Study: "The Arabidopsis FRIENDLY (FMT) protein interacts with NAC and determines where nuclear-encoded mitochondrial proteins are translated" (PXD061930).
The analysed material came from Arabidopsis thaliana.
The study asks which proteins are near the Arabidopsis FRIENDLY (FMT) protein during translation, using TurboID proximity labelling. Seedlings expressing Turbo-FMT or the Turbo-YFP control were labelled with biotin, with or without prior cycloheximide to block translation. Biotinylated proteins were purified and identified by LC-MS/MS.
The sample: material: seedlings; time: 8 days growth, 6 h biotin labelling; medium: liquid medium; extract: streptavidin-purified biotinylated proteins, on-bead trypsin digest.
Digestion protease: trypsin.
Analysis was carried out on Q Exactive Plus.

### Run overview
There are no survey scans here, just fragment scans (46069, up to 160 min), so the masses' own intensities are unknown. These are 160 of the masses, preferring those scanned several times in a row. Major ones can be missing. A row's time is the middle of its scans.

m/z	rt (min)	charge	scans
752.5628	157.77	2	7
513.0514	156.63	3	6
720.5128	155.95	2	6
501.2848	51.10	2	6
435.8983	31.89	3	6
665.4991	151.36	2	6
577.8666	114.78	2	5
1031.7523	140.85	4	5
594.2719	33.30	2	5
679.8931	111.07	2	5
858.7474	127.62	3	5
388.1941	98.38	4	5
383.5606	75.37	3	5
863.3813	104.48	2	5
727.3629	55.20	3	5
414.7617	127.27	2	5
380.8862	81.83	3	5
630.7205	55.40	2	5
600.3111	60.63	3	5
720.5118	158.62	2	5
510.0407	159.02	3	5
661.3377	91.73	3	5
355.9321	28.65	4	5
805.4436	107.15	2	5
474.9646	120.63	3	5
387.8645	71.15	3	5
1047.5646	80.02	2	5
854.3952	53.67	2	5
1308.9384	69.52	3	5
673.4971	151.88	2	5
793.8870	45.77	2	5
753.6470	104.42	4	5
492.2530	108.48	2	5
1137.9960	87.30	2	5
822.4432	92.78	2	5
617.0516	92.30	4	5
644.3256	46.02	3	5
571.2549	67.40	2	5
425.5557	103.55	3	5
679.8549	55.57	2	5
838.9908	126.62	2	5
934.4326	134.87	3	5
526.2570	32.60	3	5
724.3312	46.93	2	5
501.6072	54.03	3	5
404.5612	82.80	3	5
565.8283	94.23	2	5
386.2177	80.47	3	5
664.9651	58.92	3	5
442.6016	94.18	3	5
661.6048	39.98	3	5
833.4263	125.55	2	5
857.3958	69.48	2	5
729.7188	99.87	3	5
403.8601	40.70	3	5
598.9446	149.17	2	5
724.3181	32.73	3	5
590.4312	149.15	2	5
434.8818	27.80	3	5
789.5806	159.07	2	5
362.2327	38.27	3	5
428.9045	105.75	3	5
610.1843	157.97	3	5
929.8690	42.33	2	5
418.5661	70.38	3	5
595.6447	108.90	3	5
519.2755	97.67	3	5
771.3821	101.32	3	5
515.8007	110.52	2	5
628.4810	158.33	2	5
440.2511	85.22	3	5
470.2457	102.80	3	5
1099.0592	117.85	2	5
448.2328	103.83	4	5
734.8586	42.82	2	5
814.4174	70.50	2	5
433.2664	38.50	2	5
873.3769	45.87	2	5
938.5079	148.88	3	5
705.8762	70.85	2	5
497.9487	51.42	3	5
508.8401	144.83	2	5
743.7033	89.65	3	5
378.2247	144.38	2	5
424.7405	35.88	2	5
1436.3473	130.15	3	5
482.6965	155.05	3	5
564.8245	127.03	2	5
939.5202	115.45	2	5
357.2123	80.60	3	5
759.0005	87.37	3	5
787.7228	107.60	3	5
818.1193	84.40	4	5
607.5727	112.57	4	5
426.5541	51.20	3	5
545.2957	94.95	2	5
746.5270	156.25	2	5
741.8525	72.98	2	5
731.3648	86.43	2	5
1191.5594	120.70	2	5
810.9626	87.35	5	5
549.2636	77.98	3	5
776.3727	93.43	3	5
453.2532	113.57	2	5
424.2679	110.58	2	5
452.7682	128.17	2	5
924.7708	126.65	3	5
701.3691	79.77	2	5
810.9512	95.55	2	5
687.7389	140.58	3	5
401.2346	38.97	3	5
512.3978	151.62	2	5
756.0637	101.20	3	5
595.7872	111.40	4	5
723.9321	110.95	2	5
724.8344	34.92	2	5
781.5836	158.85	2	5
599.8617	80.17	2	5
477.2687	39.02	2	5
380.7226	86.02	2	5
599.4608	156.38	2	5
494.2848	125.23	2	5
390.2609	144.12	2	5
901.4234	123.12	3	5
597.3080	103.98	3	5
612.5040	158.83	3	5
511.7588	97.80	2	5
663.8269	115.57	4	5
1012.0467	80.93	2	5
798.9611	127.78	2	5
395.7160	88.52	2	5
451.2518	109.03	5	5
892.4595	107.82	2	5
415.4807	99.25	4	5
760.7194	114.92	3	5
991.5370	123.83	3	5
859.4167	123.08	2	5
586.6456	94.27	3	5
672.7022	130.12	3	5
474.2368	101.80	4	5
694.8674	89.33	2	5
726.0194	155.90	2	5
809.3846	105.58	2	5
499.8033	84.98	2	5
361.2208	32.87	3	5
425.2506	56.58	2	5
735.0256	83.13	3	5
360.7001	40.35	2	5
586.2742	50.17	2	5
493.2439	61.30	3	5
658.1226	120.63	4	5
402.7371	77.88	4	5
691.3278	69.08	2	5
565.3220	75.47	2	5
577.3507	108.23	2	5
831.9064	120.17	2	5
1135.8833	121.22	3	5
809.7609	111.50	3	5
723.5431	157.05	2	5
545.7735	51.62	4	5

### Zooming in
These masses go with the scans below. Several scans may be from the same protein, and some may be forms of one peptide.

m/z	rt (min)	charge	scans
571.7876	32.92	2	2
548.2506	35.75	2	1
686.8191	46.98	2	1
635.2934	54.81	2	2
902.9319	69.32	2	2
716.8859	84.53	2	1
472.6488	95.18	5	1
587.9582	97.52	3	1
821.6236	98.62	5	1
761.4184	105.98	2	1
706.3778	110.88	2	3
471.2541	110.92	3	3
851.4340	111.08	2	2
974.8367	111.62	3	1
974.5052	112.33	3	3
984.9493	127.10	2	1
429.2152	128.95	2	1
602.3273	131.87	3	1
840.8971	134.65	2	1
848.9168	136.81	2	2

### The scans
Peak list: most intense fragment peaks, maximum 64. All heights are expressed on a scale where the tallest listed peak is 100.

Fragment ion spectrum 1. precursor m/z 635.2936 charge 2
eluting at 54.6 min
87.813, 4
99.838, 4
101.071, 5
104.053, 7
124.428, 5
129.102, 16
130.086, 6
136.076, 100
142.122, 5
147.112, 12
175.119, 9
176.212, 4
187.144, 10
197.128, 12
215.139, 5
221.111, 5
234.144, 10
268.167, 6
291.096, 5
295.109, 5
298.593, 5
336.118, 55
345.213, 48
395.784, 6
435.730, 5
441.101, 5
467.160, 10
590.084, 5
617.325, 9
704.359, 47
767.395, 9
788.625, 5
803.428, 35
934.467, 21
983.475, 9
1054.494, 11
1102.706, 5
Sequence: DGYMVSSGQPTK
Confidence in the match: confident, 99%
From: Small ribosomal subunit protein uS3z (RPS3A, Q9SIP7) (or a close relative)
Annotation: 101.07 (immonium Q), 104.05 (immonium M), 129.10 (y1-H2O), 130.09 (y1-NH3), 136.08 (immonium Y), 147.11 (y1), 295.11 (internal YM), 336.12 (b3), 345.21 (y3), 467.16 (b4), 617.33 (y6), 704.36 (y7), 803.43 (y8), 934.47 (y9)

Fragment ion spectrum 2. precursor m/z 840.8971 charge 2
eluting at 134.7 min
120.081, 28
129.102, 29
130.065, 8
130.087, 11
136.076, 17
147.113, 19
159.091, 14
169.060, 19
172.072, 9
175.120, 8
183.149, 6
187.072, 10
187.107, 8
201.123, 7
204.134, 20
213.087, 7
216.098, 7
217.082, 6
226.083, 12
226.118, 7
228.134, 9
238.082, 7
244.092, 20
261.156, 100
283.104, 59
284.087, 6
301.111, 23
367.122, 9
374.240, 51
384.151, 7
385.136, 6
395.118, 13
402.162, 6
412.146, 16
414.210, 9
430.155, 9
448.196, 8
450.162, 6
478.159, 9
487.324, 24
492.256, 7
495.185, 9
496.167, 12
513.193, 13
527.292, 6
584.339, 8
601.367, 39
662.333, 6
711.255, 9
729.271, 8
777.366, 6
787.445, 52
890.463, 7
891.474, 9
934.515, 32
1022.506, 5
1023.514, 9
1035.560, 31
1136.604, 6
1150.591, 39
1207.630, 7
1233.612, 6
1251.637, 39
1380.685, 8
Sequence: EGNETDTFWNLLGGK
Confidence in the match: confident, 99%
From: Villin-1 (VLN1, O81643)
Annotation: 120.08 (immonium F), 129.10 (y1-H2O), 130.09 (y1-NH3), 147.11 (y1), 159.09 (immonium W), 169.06 (b2-H2O), 172.07 (internal GN), 187.07 (b2), 187.11 (y2-NH3), 204.13 (y2), 216.10 (internal NE-CO), 217.08 (internal TD), 226.08 (internal NE-H2O), 228.13 (internal NL), 244.09 (internal NE), 261.16 (y3), 283.10 (b3-H2O), 284.09 (b3-NH3), 301.11 (b3), 374.24 (y4), 402.16 (a4), 412.15 (b4-H2O), 430.16 (b4), 448.20 (internal FWN), 487.32 (y5), 513.19 (b5-H2O), 584.34 (y6-NH3), 601.37 (y6), 729.27 (b7-H2O), 787.45 (y7), 934.52 (y8), 1035.56 (y9), 1150.59 (y10), 1251.64 (y11), 1380.69 (y12)

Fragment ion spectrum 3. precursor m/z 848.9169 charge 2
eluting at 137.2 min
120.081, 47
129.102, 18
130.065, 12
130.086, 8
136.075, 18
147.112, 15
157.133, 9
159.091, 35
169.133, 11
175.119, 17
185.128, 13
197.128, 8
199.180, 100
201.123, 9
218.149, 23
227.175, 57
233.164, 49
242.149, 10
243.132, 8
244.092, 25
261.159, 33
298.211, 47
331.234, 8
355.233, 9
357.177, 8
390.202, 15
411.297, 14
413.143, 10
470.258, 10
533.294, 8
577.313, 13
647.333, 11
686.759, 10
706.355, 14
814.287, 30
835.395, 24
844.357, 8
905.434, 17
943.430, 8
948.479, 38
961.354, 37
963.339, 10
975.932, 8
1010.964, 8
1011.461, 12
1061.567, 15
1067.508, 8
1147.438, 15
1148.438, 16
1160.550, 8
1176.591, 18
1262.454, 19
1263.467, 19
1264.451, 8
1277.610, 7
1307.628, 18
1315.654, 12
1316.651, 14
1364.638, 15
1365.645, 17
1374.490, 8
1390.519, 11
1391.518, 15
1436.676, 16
Sequence: FLEMDILEEGLTMR
Confidence in the match: confident, 99%
From: Villin-1 (VLN1, O81643)
Annotation: 120.08 (immonium F), 175.12 (y1), 233.16 (a2), 261.16 (b2), 390.20 (b3), 577.31 (y5), 706.36 (y6), 835.40 (y7), 948.48 (y8), 1061.57 (y9), 1176.59 (y10), 1307.63 (y11), 1436.68 (y12)

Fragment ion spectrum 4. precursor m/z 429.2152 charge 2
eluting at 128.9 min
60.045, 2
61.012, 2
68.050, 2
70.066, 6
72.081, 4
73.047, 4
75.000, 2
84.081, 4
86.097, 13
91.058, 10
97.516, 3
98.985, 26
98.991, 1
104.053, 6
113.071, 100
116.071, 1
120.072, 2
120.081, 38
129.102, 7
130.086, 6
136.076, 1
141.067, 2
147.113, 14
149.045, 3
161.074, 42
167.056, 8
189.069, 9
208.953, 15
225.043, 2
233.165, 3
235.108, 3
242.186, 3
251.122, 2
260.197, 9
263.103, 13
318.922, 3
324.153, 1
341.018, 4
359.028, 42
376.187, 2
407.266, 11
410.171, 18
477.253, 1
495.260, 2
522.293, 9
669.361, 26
Sequence: GMFDFLK
Confidence in the match: confident, 99%
From: Dehydrin ERD10 (ERD10, P42759)
Annotation: 84.08 (immonium K-NH3), 86.10 (immonium L/I), 104.05 (immonium M), 120.08 (immonium F), 129.10 (y1-H2O), 130.09 (y1-NH3), 147.11 (y1), 161.07 (a2), 189.07 (b2), 242.19 (y2-H2O), 260.20 (y2), 376.19 (internal DFL), 407.27 (y3), 410.17 (internal FDF), 522.29 (y4), 669.36 (y5)

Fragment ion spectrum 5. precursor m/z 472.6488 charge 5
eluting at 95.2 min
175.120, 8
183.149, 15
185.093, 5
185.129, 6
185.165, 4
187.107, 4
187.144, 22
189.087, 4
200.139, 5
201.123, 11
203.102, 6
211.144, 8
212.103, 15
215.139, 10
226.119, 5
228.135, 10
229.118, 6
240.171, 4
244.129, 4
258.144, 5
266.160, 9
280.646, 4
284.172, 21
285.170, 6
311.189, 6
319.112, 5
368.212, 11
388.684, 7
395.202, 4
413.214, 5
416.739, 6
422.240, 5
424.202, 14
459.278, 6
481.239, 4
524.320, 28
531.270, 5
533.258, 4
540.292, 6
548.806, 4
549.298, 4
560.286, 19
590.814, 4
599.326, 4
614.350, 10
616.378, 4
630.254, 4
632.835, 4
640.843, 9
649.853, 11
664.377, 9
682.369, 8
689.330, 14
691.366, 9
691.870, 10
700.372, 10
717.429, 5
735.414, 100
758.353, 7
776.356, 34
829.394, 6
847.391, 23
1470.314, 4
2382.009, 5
Sequence: KKEEVKPQETTTLASEFEHK
Confidence in the match: confident, 99%
From: Dehydrin ERD10 (ERD10, P42759)
Annotation: 240.17 (b2-NH3), 258.14 (b4++), 266.16 (y2-H2O), 280.65 (y4++), 284.17 (y2), 388.68 (y6++), 395.20 (y3-H2O), 413.21 (y3), 424.20 (y7++), 531.27 (y9++), 540.29 (b9-NH3++), 548.81 (b9++), 560.29 (y4), 590.81 (b10-NH3++), 599.33 (b10++), 614.35 (b5), 640.84 (b11-H2O++), 649.85 (b11++), 689.33 (y5), 691.37 (b12-H2O++), 691.87 (b12-NH3++), 700.37 (b12++), 758.35 (y6-H2O), 776.36 (y6), 829.39 (y7-H2O), 847.39 (y7)

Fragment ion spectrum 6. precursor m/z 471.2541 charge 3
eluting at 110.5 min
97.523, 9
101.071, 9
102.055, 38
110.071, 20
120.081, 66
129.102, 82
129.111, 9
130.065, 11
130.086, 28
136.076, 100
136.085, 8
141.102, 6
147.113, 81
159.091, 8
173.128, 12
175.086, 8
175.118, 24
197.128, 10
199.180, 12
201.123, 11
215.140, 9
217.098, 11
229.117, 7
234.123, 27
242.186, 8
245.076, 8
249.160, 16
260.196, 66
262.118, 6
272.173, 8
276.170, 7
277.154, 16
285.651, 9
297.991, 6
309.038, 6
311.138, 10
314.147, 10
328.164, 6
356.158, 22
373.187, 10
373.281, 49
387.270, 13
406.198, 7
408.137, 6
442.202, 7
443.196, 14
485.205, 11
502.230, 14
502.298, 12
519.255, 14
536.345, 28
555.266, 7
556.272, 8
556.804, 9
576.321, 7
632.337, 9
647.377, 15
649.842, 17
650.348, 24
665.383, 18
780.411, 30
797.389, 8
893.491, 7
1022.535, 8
Sequence: NFKEIDEYLLK
Confidence in the match: confident, 99%
From: MLP-like protein 423 (MLP423, Q93VR4)
Annotation: 102.06 (immonium E), 120.08 (immonium F), 129.10 (y1-H2O), 130.09 (y1-NH3), 136.08 (immonium Y), 147.11 (y1), 201.12 (internal ID-CO), 229.12 (internal ID), 234.12 (a2), 242.19 (y2-H2O), 245.08 (internal DE), 249.16 (internal YL-CO), 260.20 (y2), 262.12 (b2), 276.17 (internal FK), 277.15 (internal YL), 373.19 (b3-NH3), 373.28 (y3), 406.20 (internal EYL), 408.14 (internal DEY), 502.23 (b4-NH3), 519.26 (b4), 536.35 (y4), 632.34 (b5), 647.38 (y5-H2O), 665.38 (y5), 780.41 (y6), 893.49 (y7), 1022.54 (y8)

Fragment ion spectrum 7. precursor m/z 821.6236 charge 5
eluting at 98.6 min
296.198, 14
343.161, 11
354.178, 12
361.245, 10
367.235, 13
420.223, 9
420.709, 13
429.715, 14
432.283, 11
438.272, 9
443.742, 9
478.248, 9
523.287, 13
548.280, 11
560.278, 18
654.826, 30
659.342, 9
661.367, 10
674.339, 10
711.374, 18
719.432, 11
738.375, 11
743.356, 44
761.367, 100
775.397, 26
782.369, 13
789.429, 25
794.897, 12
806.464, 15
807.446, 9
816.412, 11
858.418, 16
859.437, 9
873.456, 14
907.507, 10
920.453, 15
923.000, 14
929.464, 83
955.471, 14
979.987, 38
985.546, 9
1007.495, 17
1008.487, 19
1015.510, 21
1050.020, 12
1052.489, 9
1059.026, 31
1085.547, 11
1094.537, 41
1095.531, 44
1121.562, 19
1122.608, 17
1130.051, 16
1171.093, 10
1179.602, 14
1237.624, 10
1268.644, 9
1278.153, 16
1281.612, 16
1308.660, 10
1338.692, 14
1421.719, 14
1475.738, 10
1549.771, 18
Sequence: not identified

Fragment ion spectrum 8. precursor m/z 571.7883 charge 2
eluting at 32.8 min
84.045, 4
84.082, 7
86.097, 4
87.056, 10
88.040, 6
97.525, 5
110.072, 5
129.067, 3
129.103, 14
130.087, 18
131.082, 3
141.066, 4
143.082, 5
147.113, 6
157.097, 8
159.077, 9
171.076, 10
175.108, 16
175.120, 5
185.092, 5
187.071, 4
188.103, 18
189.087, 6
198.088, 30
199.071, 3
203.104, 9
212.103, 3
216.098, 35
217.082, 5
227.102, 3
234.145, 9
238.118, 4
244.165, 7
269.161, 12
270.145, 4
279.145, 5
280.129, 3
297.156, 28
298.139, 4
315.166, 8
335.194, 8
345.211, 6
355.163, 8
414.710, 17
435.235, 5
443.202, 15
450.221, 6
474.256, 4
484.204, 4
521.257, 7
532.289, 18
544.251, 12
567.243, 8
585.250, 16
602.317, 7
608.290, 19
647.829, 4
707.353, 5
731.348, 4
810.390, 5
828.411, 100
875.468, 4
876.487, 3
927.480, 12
Sequence: NTVPEQETPK
Confidence in the match: confident, 99%
From: Dehydrin ERD10 (ERD10, P42759)
Annotation: 84.05 (immonium E-H2O), 84.08 (immonium K-NH3), 87.06 (a1), 129.10 (y1-H2O), 130.09 (y1-NH3), 147.11 (y1), 188.10 (a2), 198.09 (b2-H2O), 199.07 (b2-NH3), 216.10 (b2), 227.10 (internal PE), 244.17 (y2), 297.16 (b3-H2O), 298.14 (b3-NH3), 315.17 (b3), 345.21 (y3), 355.16 (internal PEQ), 414.71 (y7++), 474.26 (y4), 484.20 (internal PEQE), 585.25 (internal PEQET), 602.32 (y5), 731.35 (y6), 810.39 (y7-H2O), 828.41 (y7), 927.48 (y8)

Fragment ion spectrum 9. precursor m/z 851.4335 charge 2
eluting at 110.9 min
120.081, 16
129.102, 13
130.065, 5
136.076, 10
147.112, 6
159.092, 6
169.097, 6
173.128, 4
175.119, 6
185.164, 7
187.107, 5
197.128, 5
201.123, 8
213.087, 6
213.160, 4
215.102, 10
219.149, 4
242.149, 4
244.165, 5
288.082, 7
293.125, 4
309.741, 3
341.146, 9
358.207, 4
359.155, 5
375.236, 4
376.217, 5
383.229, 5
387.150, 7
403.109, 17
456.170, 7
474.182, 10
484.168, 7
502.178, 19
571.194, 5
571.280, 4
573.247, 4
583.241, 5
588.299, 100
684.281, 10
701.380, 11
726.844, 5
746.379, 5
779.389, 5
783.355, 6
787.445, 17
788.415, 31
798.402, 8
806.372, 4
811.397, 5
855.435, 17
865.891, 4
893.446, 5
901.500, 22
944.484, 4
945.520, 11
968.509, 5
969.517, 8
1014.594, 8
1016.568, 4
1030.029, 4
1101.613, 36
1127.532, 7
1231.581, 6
Sequence: VDGDDVSLLSIPDQTK
Confidence in the match: confident, 99%
From: Villin-1 (VLN1, O81643)
Annotation: 129.10 (y1-H2O), 147.11 (y1), 173.13 (internal SL-CO), 187.11 (a2), 201.12 (internal SL), 213.09 (internal PD), 215.10 (b2), 288.08 (internal DGD), 341.15 (internal PDQ), 358.21 (y3-H2O), 359.16 (a4), 376.22 (y3), 387.15 (b4), 403.11 (internal DGDD), 474.18 (a5), 484.17 (b5-H2O), 502.18 (b5), 583.24 (b6-H2O), 588.30 (y5), 701.38 (y6), 783.36 (b8-H2O), 788.42 (y7), 901.50 (y8), 1014.59 (y9), 1101.61 (y10)

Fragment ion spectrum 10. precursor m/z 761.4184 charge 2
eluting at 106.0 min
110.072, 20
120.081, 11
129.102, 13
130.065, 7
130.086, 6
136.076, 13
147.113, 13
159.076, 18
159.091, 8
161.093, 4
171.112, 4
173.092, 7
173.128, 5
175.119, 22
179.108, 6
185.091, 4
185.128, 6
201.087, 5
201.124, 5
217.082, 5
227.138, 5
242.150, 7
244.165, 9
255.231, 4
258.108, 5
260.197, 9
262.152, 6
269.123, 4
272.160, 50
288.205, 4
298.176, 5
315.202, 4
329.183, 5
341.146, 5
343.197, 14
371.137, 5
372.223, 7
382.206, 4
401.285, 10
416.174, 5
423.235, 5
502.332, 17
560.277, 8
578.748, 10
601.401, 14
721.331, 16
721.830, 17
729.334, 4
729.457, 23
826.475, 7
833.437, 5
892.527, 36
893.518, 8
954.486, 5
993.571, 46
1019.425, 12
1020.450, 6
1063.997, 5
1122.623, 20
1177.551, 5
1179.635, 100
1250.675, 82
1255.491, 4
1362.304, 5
Sequence: TGIAGETYQVTLLR
Confidence in the match: confident, 99%
From: Villin-1 (VLN1, O81643)
Annotation: 136.08 (immonium Y), 159.08 (b2), 171.11 (internal GI), 173.13 (internal VT-CO), 175.12 (y1), 185.13 (internal IA), 201.12 (internal VT), 242.15 (internal GIA), 244.17 (a3), 258.11 (internal AGE), 272.16 (b3), 288.21 (y2), 315.20 (a4), 329.18 (internal QVT), 343.20 (b4), 382.21 (b5-H2O), 401.29 (y3), 502.33 (y4), 601.40 (y5), 729.46 (y6), 892.53 (y7), 993.57 (y8), 1122.62 (y9), 1179.64 (y10), 1250.68 (y11)

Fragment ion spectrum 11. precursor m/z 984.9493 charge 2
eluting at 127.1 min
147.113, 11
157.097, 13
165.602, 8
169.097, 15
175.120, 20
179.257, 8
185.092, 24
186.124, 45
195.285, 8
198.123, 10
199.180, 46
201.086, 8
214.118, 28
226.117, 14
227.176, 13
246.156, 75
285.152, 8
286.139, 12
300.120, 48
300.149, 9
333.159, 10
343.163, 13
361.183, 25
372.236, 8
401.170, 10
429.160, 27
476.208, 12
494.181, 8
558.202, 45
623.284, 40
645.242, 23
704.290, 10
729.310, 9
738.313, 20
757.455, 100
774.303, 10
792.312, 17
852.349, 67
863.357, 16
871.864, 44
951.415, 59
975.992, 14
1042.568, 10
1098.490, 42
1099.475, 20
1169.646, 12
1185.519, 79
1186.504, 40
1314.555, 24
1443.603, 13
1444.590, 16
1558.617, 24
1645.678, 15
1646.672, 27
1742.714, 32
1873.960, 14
Sequence: LLPSDEESFVNDFDDAR
Confidence in the match: confident, 99%
From: Amino acid transporter AVT6E (AVT6E, Q9M8L9)
Annotation: 157.10 (internal PS-CO), 175.12 (y1), 185.09 (internal PS), 186.12 (internal VN-CO), 199.18 (a2), 214.12 (internal VN), 227.18 (b2), 246.16 (y2), 300.12 (internal PSD), 361.18 (y3), 429.16 (internal PSDE), 476.21 (y4), 558.20 (internal PSDEE), 623.28 (y5), 738.31 (y6), 852.35 (y7), 863.36 (y15-NH3++), 871.86 (y15++), 951.42 (y8), 1098.49 (y9), 1185.52 (y10), 1314.56 (y11), 1443.60 (y12), 1558.62 (y13), 1645.68 (y14), 1646.67 (y14 isotope), 1742.71 (y15)

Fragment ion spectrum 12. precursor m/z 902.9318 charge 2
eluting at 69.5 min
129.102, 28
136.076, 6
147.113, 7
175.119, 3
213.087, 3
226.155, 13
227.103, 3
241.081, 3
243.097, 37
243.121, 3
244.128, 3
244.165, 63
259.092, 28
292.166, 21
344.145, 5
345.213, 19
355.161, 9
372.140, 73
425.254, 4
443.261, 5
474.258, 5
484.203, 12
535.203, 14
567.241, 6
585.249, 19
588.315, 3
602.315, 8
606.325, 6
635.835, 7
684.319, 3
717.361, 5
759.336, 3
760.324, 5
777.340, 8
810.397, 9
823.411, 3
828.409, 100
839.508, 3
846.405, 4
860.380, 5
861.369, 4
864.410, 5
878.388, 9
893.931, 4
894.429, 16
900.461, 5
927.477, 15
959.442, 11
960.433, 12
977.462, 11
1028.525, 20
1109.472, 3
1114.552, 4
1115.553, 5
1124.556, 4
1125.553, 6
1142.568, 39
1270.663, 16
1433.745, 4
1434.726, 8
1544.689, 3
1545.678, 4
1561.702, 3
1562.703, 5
Relative to scan 8, this peptide measures about 662.29 Da heavier. Recurring here: that scan's y1, y2, y3, y4, y5, y7 and y8. Moved by the same mass: that scan's b2 to 878.39 (b7 here), b3 to 977.46 (b8 here).
Sequence: [Acetyl]-AEEYKNTVPEQETPK
Confidence in the match: confident, 99%
From: Dehydrin ERD10 (ERD10, P42759)
Annotation: 129.10 (y1-H2O), 136.08 (immonium Y), 147.11 (y1), 226.16 (y2-H2O), 227.10 (internal PE), 241.08 (internal EE-H2O), 243.10 (b2), 244.17 (y2), 259.09 (internal EE), 292.17 (internal YK), 344.15 (a3), 345.21 (y3), 355.16 (internal PEQ), 372.14 (b3), 443.26 (internal KNTV), 474.26 (y4), 484.20 (internal PEQE), 535.20 (b4), 585.25 (internal PEQET), 602.32 (y5), 635.84 (y11++), 717.36 (y12++), 759.34 (b6-H2O), 777.34 (b6), 810.40 (y7-H2O), 828.41 (y7), 846.41 (y14++), 860.38 (b7-H2O), 861.37 (b7-NH3), 878.39 (b7), 893.93 (precursor-H2O++), 927.48 (y8), 959.44 (b8-H2O), 960.43 (b8-NH3), 977.46 (b8), 1028.53 (y9), 1124.56 (y10-H2O), 1142.57 (y10), 1270.66 (y11), 1561.70 (b13), 1562.70 (b13 isotope)

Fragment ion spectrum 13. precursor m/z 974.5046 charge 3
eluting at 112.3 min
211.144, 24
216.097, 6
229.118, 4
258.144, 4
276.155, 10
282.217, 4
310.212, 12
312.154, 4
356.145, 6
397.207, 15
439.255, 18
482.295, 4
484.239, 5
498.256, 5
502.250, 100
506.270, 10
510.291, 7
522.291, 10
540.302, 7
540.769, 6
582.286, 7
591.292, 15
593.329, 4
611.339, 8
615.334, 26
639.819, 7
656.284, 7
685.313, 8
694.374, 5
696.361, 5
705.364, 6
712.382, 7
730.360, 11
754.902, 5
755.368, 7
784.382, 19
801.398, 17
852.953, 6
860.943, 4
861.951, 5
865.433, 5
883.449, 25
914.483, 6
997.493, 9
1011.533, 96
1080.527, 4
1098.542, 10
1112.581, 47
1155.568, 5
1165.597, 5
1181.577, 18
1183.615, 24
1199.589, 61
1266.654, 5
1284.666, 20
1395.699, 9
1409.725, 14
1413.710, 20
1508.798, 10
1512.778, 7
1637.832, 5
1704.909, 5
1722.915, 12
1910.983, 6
Sequence: KPEDSQVVNTTPLVETATPIADIPEEK
Confidence in the match: confident, 99%
From: Dehydrin ERD10 (ERD10, P42759)
Annotation: 211.14 (internal PL), 216.10 (internal SQ), 229.12 (internal VE), 258.14 (y2-H2O), 276.16 (y2), 310.21 (internal PLV), 356.15 (internal PEE), 397.21 (internal PIAD), 439.26 (internal PLVE), 484.24 (y4-H2O), 502.25 (y4), 506.27 (y9++), 510.29 (internal PIADI), 540.30 (internal PLVET), 540.77 (b10-H2O++), 591.29 (b11-H2O++), 611.34 (internal PLVETA), 615.33 (y5), 639.82 (b12-H2O++), 656.28 (internal PEDSQV), 685.31 (b6), 696.36 (b13-H2O++), 705.36 (b13++), 730.36 (y6), 754.90 (b14++), 784.38 (b7), 801.40 (y7), 852.95 (y16-H2O++), 860.94 (b16-H2O++), 865.43 (b8-H2O), 883.45 (b8), 914.48 (y8), 997.49 (b9), 1011.53 (y9), 1080.53 (b10-H2O), 1098.54 (b10), 1112.58 (y10), 1181.58 (b11-H2O), 1183.62 (y11), 1199.59 (b11), 1266.65 (y12-H2O), 1284.67 (y12), 1395.70 (y13-H2O), 1409.73 (b13), 1413.71 (y13), 1508.80 (b14), 1512.78 (y14), 1637.83 (b15), 1704.91 (y16-H2O), 1722.92 (y16), 1910.98 (b18)

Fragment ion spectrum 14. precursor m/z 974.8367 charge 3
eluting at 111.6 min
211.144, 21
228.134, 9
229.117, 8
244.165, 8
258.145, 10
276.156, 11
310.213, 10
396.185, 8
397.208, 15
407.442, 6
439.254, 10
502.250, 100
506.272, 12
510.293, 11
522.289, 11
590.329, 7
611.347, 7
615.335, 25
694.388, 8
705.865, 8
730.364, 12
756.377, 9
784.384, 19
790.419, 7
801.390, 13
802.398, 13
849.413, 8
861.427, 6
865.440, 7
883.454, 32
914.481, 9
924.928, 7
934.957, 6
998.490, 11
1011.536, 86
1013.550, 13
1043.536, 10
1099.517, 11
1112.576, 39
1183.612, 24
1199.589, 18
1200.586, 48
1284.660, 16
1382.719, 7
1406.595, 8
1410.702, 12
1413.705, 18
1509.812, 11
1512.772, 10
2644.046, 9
Against scan 13, this peptide measures about 1.00 Da heavier. Recurring here: scan 13's y8, y9, y9++, y10, y11, y12, y13 and y14. Moved by the same mass, divided by the ion's charge: scan 13's b9 to 998.49, b10 to 1099.52, b11 to 1200.59, b13 to 1410.70, b13++ to 705.87.
Sequence: KPEDSQVVN[Deamidated]TTPLVETATPIADIPEEK
Confidence in the match: confident, 98%
From: Dehydrin ERD10 (ERD10, P42759)
Annotation: 211.14 (internal PL), 228.13 (internal QV), 229.12 (internal VE), 258.15 (y2-H2O), 276.16 (y2), 310.21 (internal PLV), 397.21 (internal PIAD), 439.25 (internal PLVE), 502.25 (y4), 506.27 (y9++), 510.29 (internal PIADI), 615.34 (y5), 705.87 (b13++), 730.36 (y6), 784.38 (b7), 801.39 (y7), 802.40 (y7 isotope), 861.43 (b16-H2O++), 865.44 (b8-H2O), 883.45 (b8), 914.48 (y8), 998.49 (b9), 1011.54 (y9), 1099.52 (b10), 1112.58 (y10), 1183.61 (y11), 1200.59 (b11), 1284.66 (y12), 1382.72 (a13), 1410.70 (b13), 1413.71 (y13), 1512.77 (y14)

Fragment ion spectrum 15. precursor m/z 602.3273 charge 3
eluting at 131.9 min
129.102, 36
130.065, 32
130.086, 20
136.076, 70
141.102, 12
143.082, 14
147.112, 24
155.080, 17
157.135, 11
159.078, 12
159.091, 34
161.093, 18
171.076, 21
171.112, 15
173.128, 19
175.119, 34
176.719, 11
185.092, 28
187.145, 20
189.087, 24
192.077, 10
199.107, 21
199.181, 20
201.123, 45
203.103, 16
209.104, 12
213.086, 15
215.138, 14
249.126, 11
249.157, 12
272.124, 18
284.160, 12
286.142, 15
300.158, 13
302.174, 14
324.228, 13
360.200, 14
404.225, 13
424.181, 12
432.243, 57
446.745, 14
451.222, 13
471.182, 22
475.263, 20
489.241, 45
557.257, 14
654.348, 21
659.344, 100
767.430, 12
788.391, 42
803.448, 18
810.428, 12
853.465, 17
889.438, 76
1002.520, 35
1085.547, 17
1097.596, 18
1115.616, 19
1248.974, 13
Sequence: STTTSLVLLTEGLENAR
Confidence in the match: confident, 99%
From: Villin-1 (VLN1, O81643)
Annotation: 161.09 (a2), 171.08 (b2-H2O), 175.12 (y1), 189.09 (b2), 272.12 (b3-H2O), 360.20 (y3), 489.24 (y4), 659.34 (y6), 788.39 (y7), 803.45 (b8), 889.44 (y8), 1002.52 (y9), 1097.60 (y10-H2O), 1115.62 (y10)

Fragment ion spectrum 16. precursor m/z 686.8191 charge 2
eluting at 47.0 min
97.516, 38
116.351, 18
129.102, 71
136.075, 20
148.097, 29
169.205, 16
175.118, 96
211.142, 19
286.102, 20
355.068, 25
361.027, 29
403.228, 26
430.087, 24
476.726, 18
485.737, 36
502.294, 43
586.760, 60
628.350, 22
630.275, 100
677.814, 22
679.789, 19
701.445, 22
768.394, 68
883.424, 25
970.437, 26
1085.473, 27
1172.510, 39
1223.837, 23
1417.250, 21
Sequence: LSSDSDHEVLDR
Confidence in the match: confident, 99%
From: Villin-1 (VLN1, O81643)
Annotation: 175.12 (y1), 403.23 (y3), 476.73 (y8-H2O++), 485.74 (y8++), 502.29 (y4), 586.76 (y10++), 630.28 (y11++), 677.81 (precursor-H2O++), 768.39 (y6), 883.42 (y7), 1085.47 (y9), 1172.51 (y10)

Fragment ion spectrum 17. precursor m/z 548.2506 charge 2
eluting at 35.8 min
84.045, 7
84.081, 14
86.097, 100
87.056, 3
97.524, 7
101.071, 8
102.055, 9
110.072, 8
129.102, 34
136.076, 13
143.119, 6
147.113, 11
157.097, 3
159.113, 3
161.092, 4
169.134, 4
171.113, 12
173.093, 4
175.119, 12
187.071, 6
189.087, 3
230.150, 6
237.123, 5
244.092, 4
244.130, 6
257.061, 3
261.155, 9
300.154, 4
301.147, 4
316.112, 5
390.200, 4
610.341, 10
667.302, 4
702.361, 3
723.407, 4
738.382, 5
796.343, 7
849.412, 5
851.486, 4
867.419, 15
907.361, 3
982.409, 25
Sequence: IGEEYNENK
Confidence in the match: confident, 99%
From: Villin-1 (VLN1, O81643)
Annotation: 84.05 (immonium E-H2O), 84.08 (immonium K-NH3), 86.10 (immonium L/I), 87.06 (immonium N), 102.06 (immonium E), 129.10 (y1-H2O), 136.08 (immonium Y), 143.12 (a2), 147.11 (y1), 171.11 (b2), 187.07 (internal GE), 244.09 (internal NE), 244.13 (y2-NH3), 261.16 (y2), 300.15 (b3), 316.11 (internal GEE), 390.20 (y3), 667.30 (y5), 796.34 (y6), 907.36 (y7-H2O), 982.41 (y8)

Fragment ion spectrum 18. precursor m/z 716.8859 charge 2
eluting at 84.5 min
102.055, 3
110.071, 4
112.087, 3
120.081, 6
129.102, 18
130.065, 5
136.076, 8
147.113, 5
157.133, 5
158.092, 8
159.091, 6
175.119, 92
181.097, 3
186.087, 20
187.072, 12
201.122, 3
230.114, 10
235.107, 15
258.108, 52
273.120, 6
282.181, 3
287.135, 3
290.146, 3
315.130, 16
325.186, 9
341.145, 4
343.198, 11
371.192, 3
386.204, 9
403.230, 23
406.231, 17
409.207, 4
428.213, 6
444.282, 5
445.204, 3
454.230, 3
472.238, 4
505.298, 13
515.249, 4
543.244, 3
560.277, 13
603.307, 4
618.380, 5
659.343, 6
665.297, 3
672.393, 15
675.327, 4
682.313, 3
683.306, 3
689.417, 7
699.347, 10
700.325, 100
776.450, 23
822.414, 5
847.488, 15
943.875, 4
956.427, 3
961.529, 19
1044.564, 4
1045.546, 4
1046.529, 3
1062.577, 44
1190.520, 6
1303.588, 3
Sequence: ADAITNASAIVGTTK
Confidence in the match: confident, 99%
From: Villin-1 (VLN1, O81643)
Annotation: 129.10 (y1-H2O), 147.11 (y1), 187.07 (b2), 230.11 (a3), 258.11 (b3), 273.12 (internal NAS), 287.14 (internal TNA), 343.20 (a4), 371.19 (b4), 406.23 (y4), 454.23 (b5-H2O), 472.24 (b5), 505.30 (y5), 618.38 (y6), 672.39 (y7-NH3), 689.42 (y7), 776.45 (y8), 847.49 (y9), 961.53 (y10), 1044.56 (y11-H2O), 1045.55 (y11-NH3), 1062.58 (y11)

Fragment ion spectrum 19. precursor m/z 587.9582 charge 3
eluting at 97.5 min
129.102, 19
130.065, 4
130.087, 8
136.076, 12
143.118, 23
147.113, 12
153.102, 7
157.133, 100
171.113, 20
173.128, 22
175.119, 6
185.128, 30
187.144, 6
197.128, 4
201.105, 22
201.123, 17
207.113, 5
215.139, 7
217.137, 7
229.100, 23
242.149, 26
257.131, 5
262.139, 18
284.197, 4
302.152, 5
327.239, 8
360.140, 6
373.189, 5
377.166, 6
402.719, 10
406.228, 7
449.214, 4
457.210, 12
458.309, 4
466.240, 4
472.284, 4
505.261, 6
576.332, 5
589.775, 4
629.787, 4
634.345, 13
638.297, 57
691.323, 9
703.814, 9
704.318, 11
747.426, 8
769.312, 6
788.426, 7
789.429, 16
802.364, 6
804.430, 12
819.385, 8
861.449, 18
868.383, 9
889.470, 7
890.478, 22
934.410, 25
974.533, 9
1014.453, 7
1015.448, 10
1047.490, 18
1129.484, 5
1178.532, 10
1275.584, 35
Sequence: AIGLMPMIDQGEKDDK via the M+1 peak
Confidence in the match: probable, 90%
From: Soluble inorganic pyrophosphatase 4 (PPA4, Q9LFF9) (or a close relative)
Annotation: 129.10 (y1-H2O), 130.09 (y1-NH3), 143.12 (internal IG-CO), 147.11 (y1), 157.13 (a2), 171.11 (internal IG), 185.13 (b2), 201.11 (internal MP-CO), 229.10 (internal MP), 242.15 (b3), 262.14 (y2), 284.20 (internal IGL), 302.15 (internal GLM), 360.14 (y3-NH3), 377.17 (y3), 457.21 (internal PMID), 505.26 (y4), 589.78 (y10++), 629.79 (y11-NH3++), 638.30 (y11++), 691.32 (y6), 703.81 (y12++), 704.32 (y12++ isotope), 802.36 (y7-NH3), 819.39 (y7), 934.41 (y8), 1047.49 (y9), 1178.53 (y10), 1275.58 (y11)

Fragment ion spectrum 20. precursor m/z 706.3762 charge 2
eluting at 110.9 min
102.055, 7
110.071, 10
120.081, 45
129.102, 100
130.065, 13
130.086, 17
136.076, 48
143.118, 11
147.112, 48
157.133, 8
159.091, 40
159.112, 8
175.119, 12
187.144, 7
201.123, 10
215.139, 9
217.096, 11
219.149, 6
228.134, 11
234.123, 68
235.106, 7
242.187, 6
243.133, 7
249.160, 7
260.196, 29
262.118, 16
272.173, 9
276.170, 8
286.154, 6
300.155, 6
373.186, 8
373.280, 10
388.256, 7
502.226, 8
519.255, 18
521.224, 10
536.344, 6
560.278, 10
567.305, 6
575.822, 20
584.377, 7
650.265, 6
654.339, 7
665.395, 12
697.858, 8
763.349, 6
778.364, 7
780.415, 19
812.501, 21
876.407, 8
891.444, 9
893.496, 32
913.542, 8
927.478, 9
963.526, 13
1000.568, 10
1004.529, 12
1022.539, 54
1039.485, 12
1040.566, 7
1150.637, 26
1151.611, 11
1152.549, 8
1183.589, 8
The same neutral mass as scan 6, in a different charge state and at about the same time. Recurring here: scan 6's b4, y1, y2, y3, y4, y6, y7 and y8.
Sequence: NFKEIDEYLLK
Confidence in the match: confident, 99%
From: MLP-like protein 423 (MLP423, Q93VR4)
Annotation: 102.06 (immonium E), 120.08 (immonium F), 129.10 (y1-H2O), 130.09 (y1-NH3), 136.08 (immonium Y), 147.11 (y1), 215.14 (internal EI-CO), 234.12 (a2), 242.19 (y2-H2O), 243.13 (internal EI), 260.20 (y2), 262.12 (b2), 276.17 (internal FK), 373.19 (b3-NH3), 373.28 (y3), 502.23 (b4-NH3), 519.26 (b4), 521.22 (internal IDEY), 536.34 (y4), 567.31 (y9-NH3++), 575.82 (y9++), 697.86 (precursor-NH3++), 780.42 (y6), 876.41 (b7), 893.50 (y7), 1004.53 (y8-H2O), 1022.54 (y8), 1150.64 (y9), 1152.55 (b9)

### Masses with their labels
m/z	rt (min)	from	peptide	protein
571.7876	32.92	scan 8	NTVPEQETPK	ERD10
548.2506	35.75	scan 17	IGEEYNENK	VLN1
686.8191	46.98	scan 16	LSSDSDHEVLDR	VLN1
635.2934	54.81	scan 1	DGYMVSSGQPTK	RPS3A (or a close relative)
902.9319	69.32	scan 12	[Acetyl]-AEEYKNTVPEQETPK	ERD10
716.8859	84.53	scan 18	ADAITNASAIVGTTK	VLN1
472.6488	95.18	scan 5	KKEEVKPQETTTLASEFEHK	ERD10
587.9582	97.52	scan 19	AIGLMPMIDQGEKDDK via the M+1 peak	PPA4 (or a close relative)
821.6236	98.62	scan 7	unknown	-
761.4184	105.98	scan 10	TGIAGETYQVTLLR	VLN1
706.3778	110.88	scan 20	NFKEIDEYLLK	MLP423
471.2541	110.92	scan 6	NFKEIDEYLLK	MLP423
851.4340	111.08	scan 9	VDGDDVSLLSIPDQTK	VLN1
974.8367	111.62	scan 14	KPEDSQVVN[Deamidated]TTPLVETATPIADIPEEK	ERD10
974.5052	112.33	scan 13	KPEDSQVVNTTPLVETATPIADIPEEK	ERD10
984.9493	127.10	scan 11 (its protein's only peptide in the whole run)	LLPSDEESFVNDFDDAR	AVT6E (rests on one peptide)
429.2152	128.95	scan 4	GMFDFLK	ERD10
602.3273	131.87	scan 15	STTTSLVLLTEGLENAR	VLN1
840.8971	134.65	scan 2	EGNETDTFWNLLGGK	VLN1
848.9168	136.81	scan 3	FLEMDILEEGLTMR	VLN1

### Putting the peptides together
- Scans 2, 3, 9, 10, 15, 16, 17 and 18: 8 peptides of Villin-1 (VLN1, O81643). These scans cover residues 129-142, 321-337, 396-411, 448-462, 507-515, 562-573, 589-603 and 681-694 of its 909 residues.
- Scans 4, 5, 8, 12, 13 and 14: 5 peptides of Dehydrin ERD10 (ERD10, P42759). These scans cover residues 2-16, 31-57 and 204-230 of its 260 residues.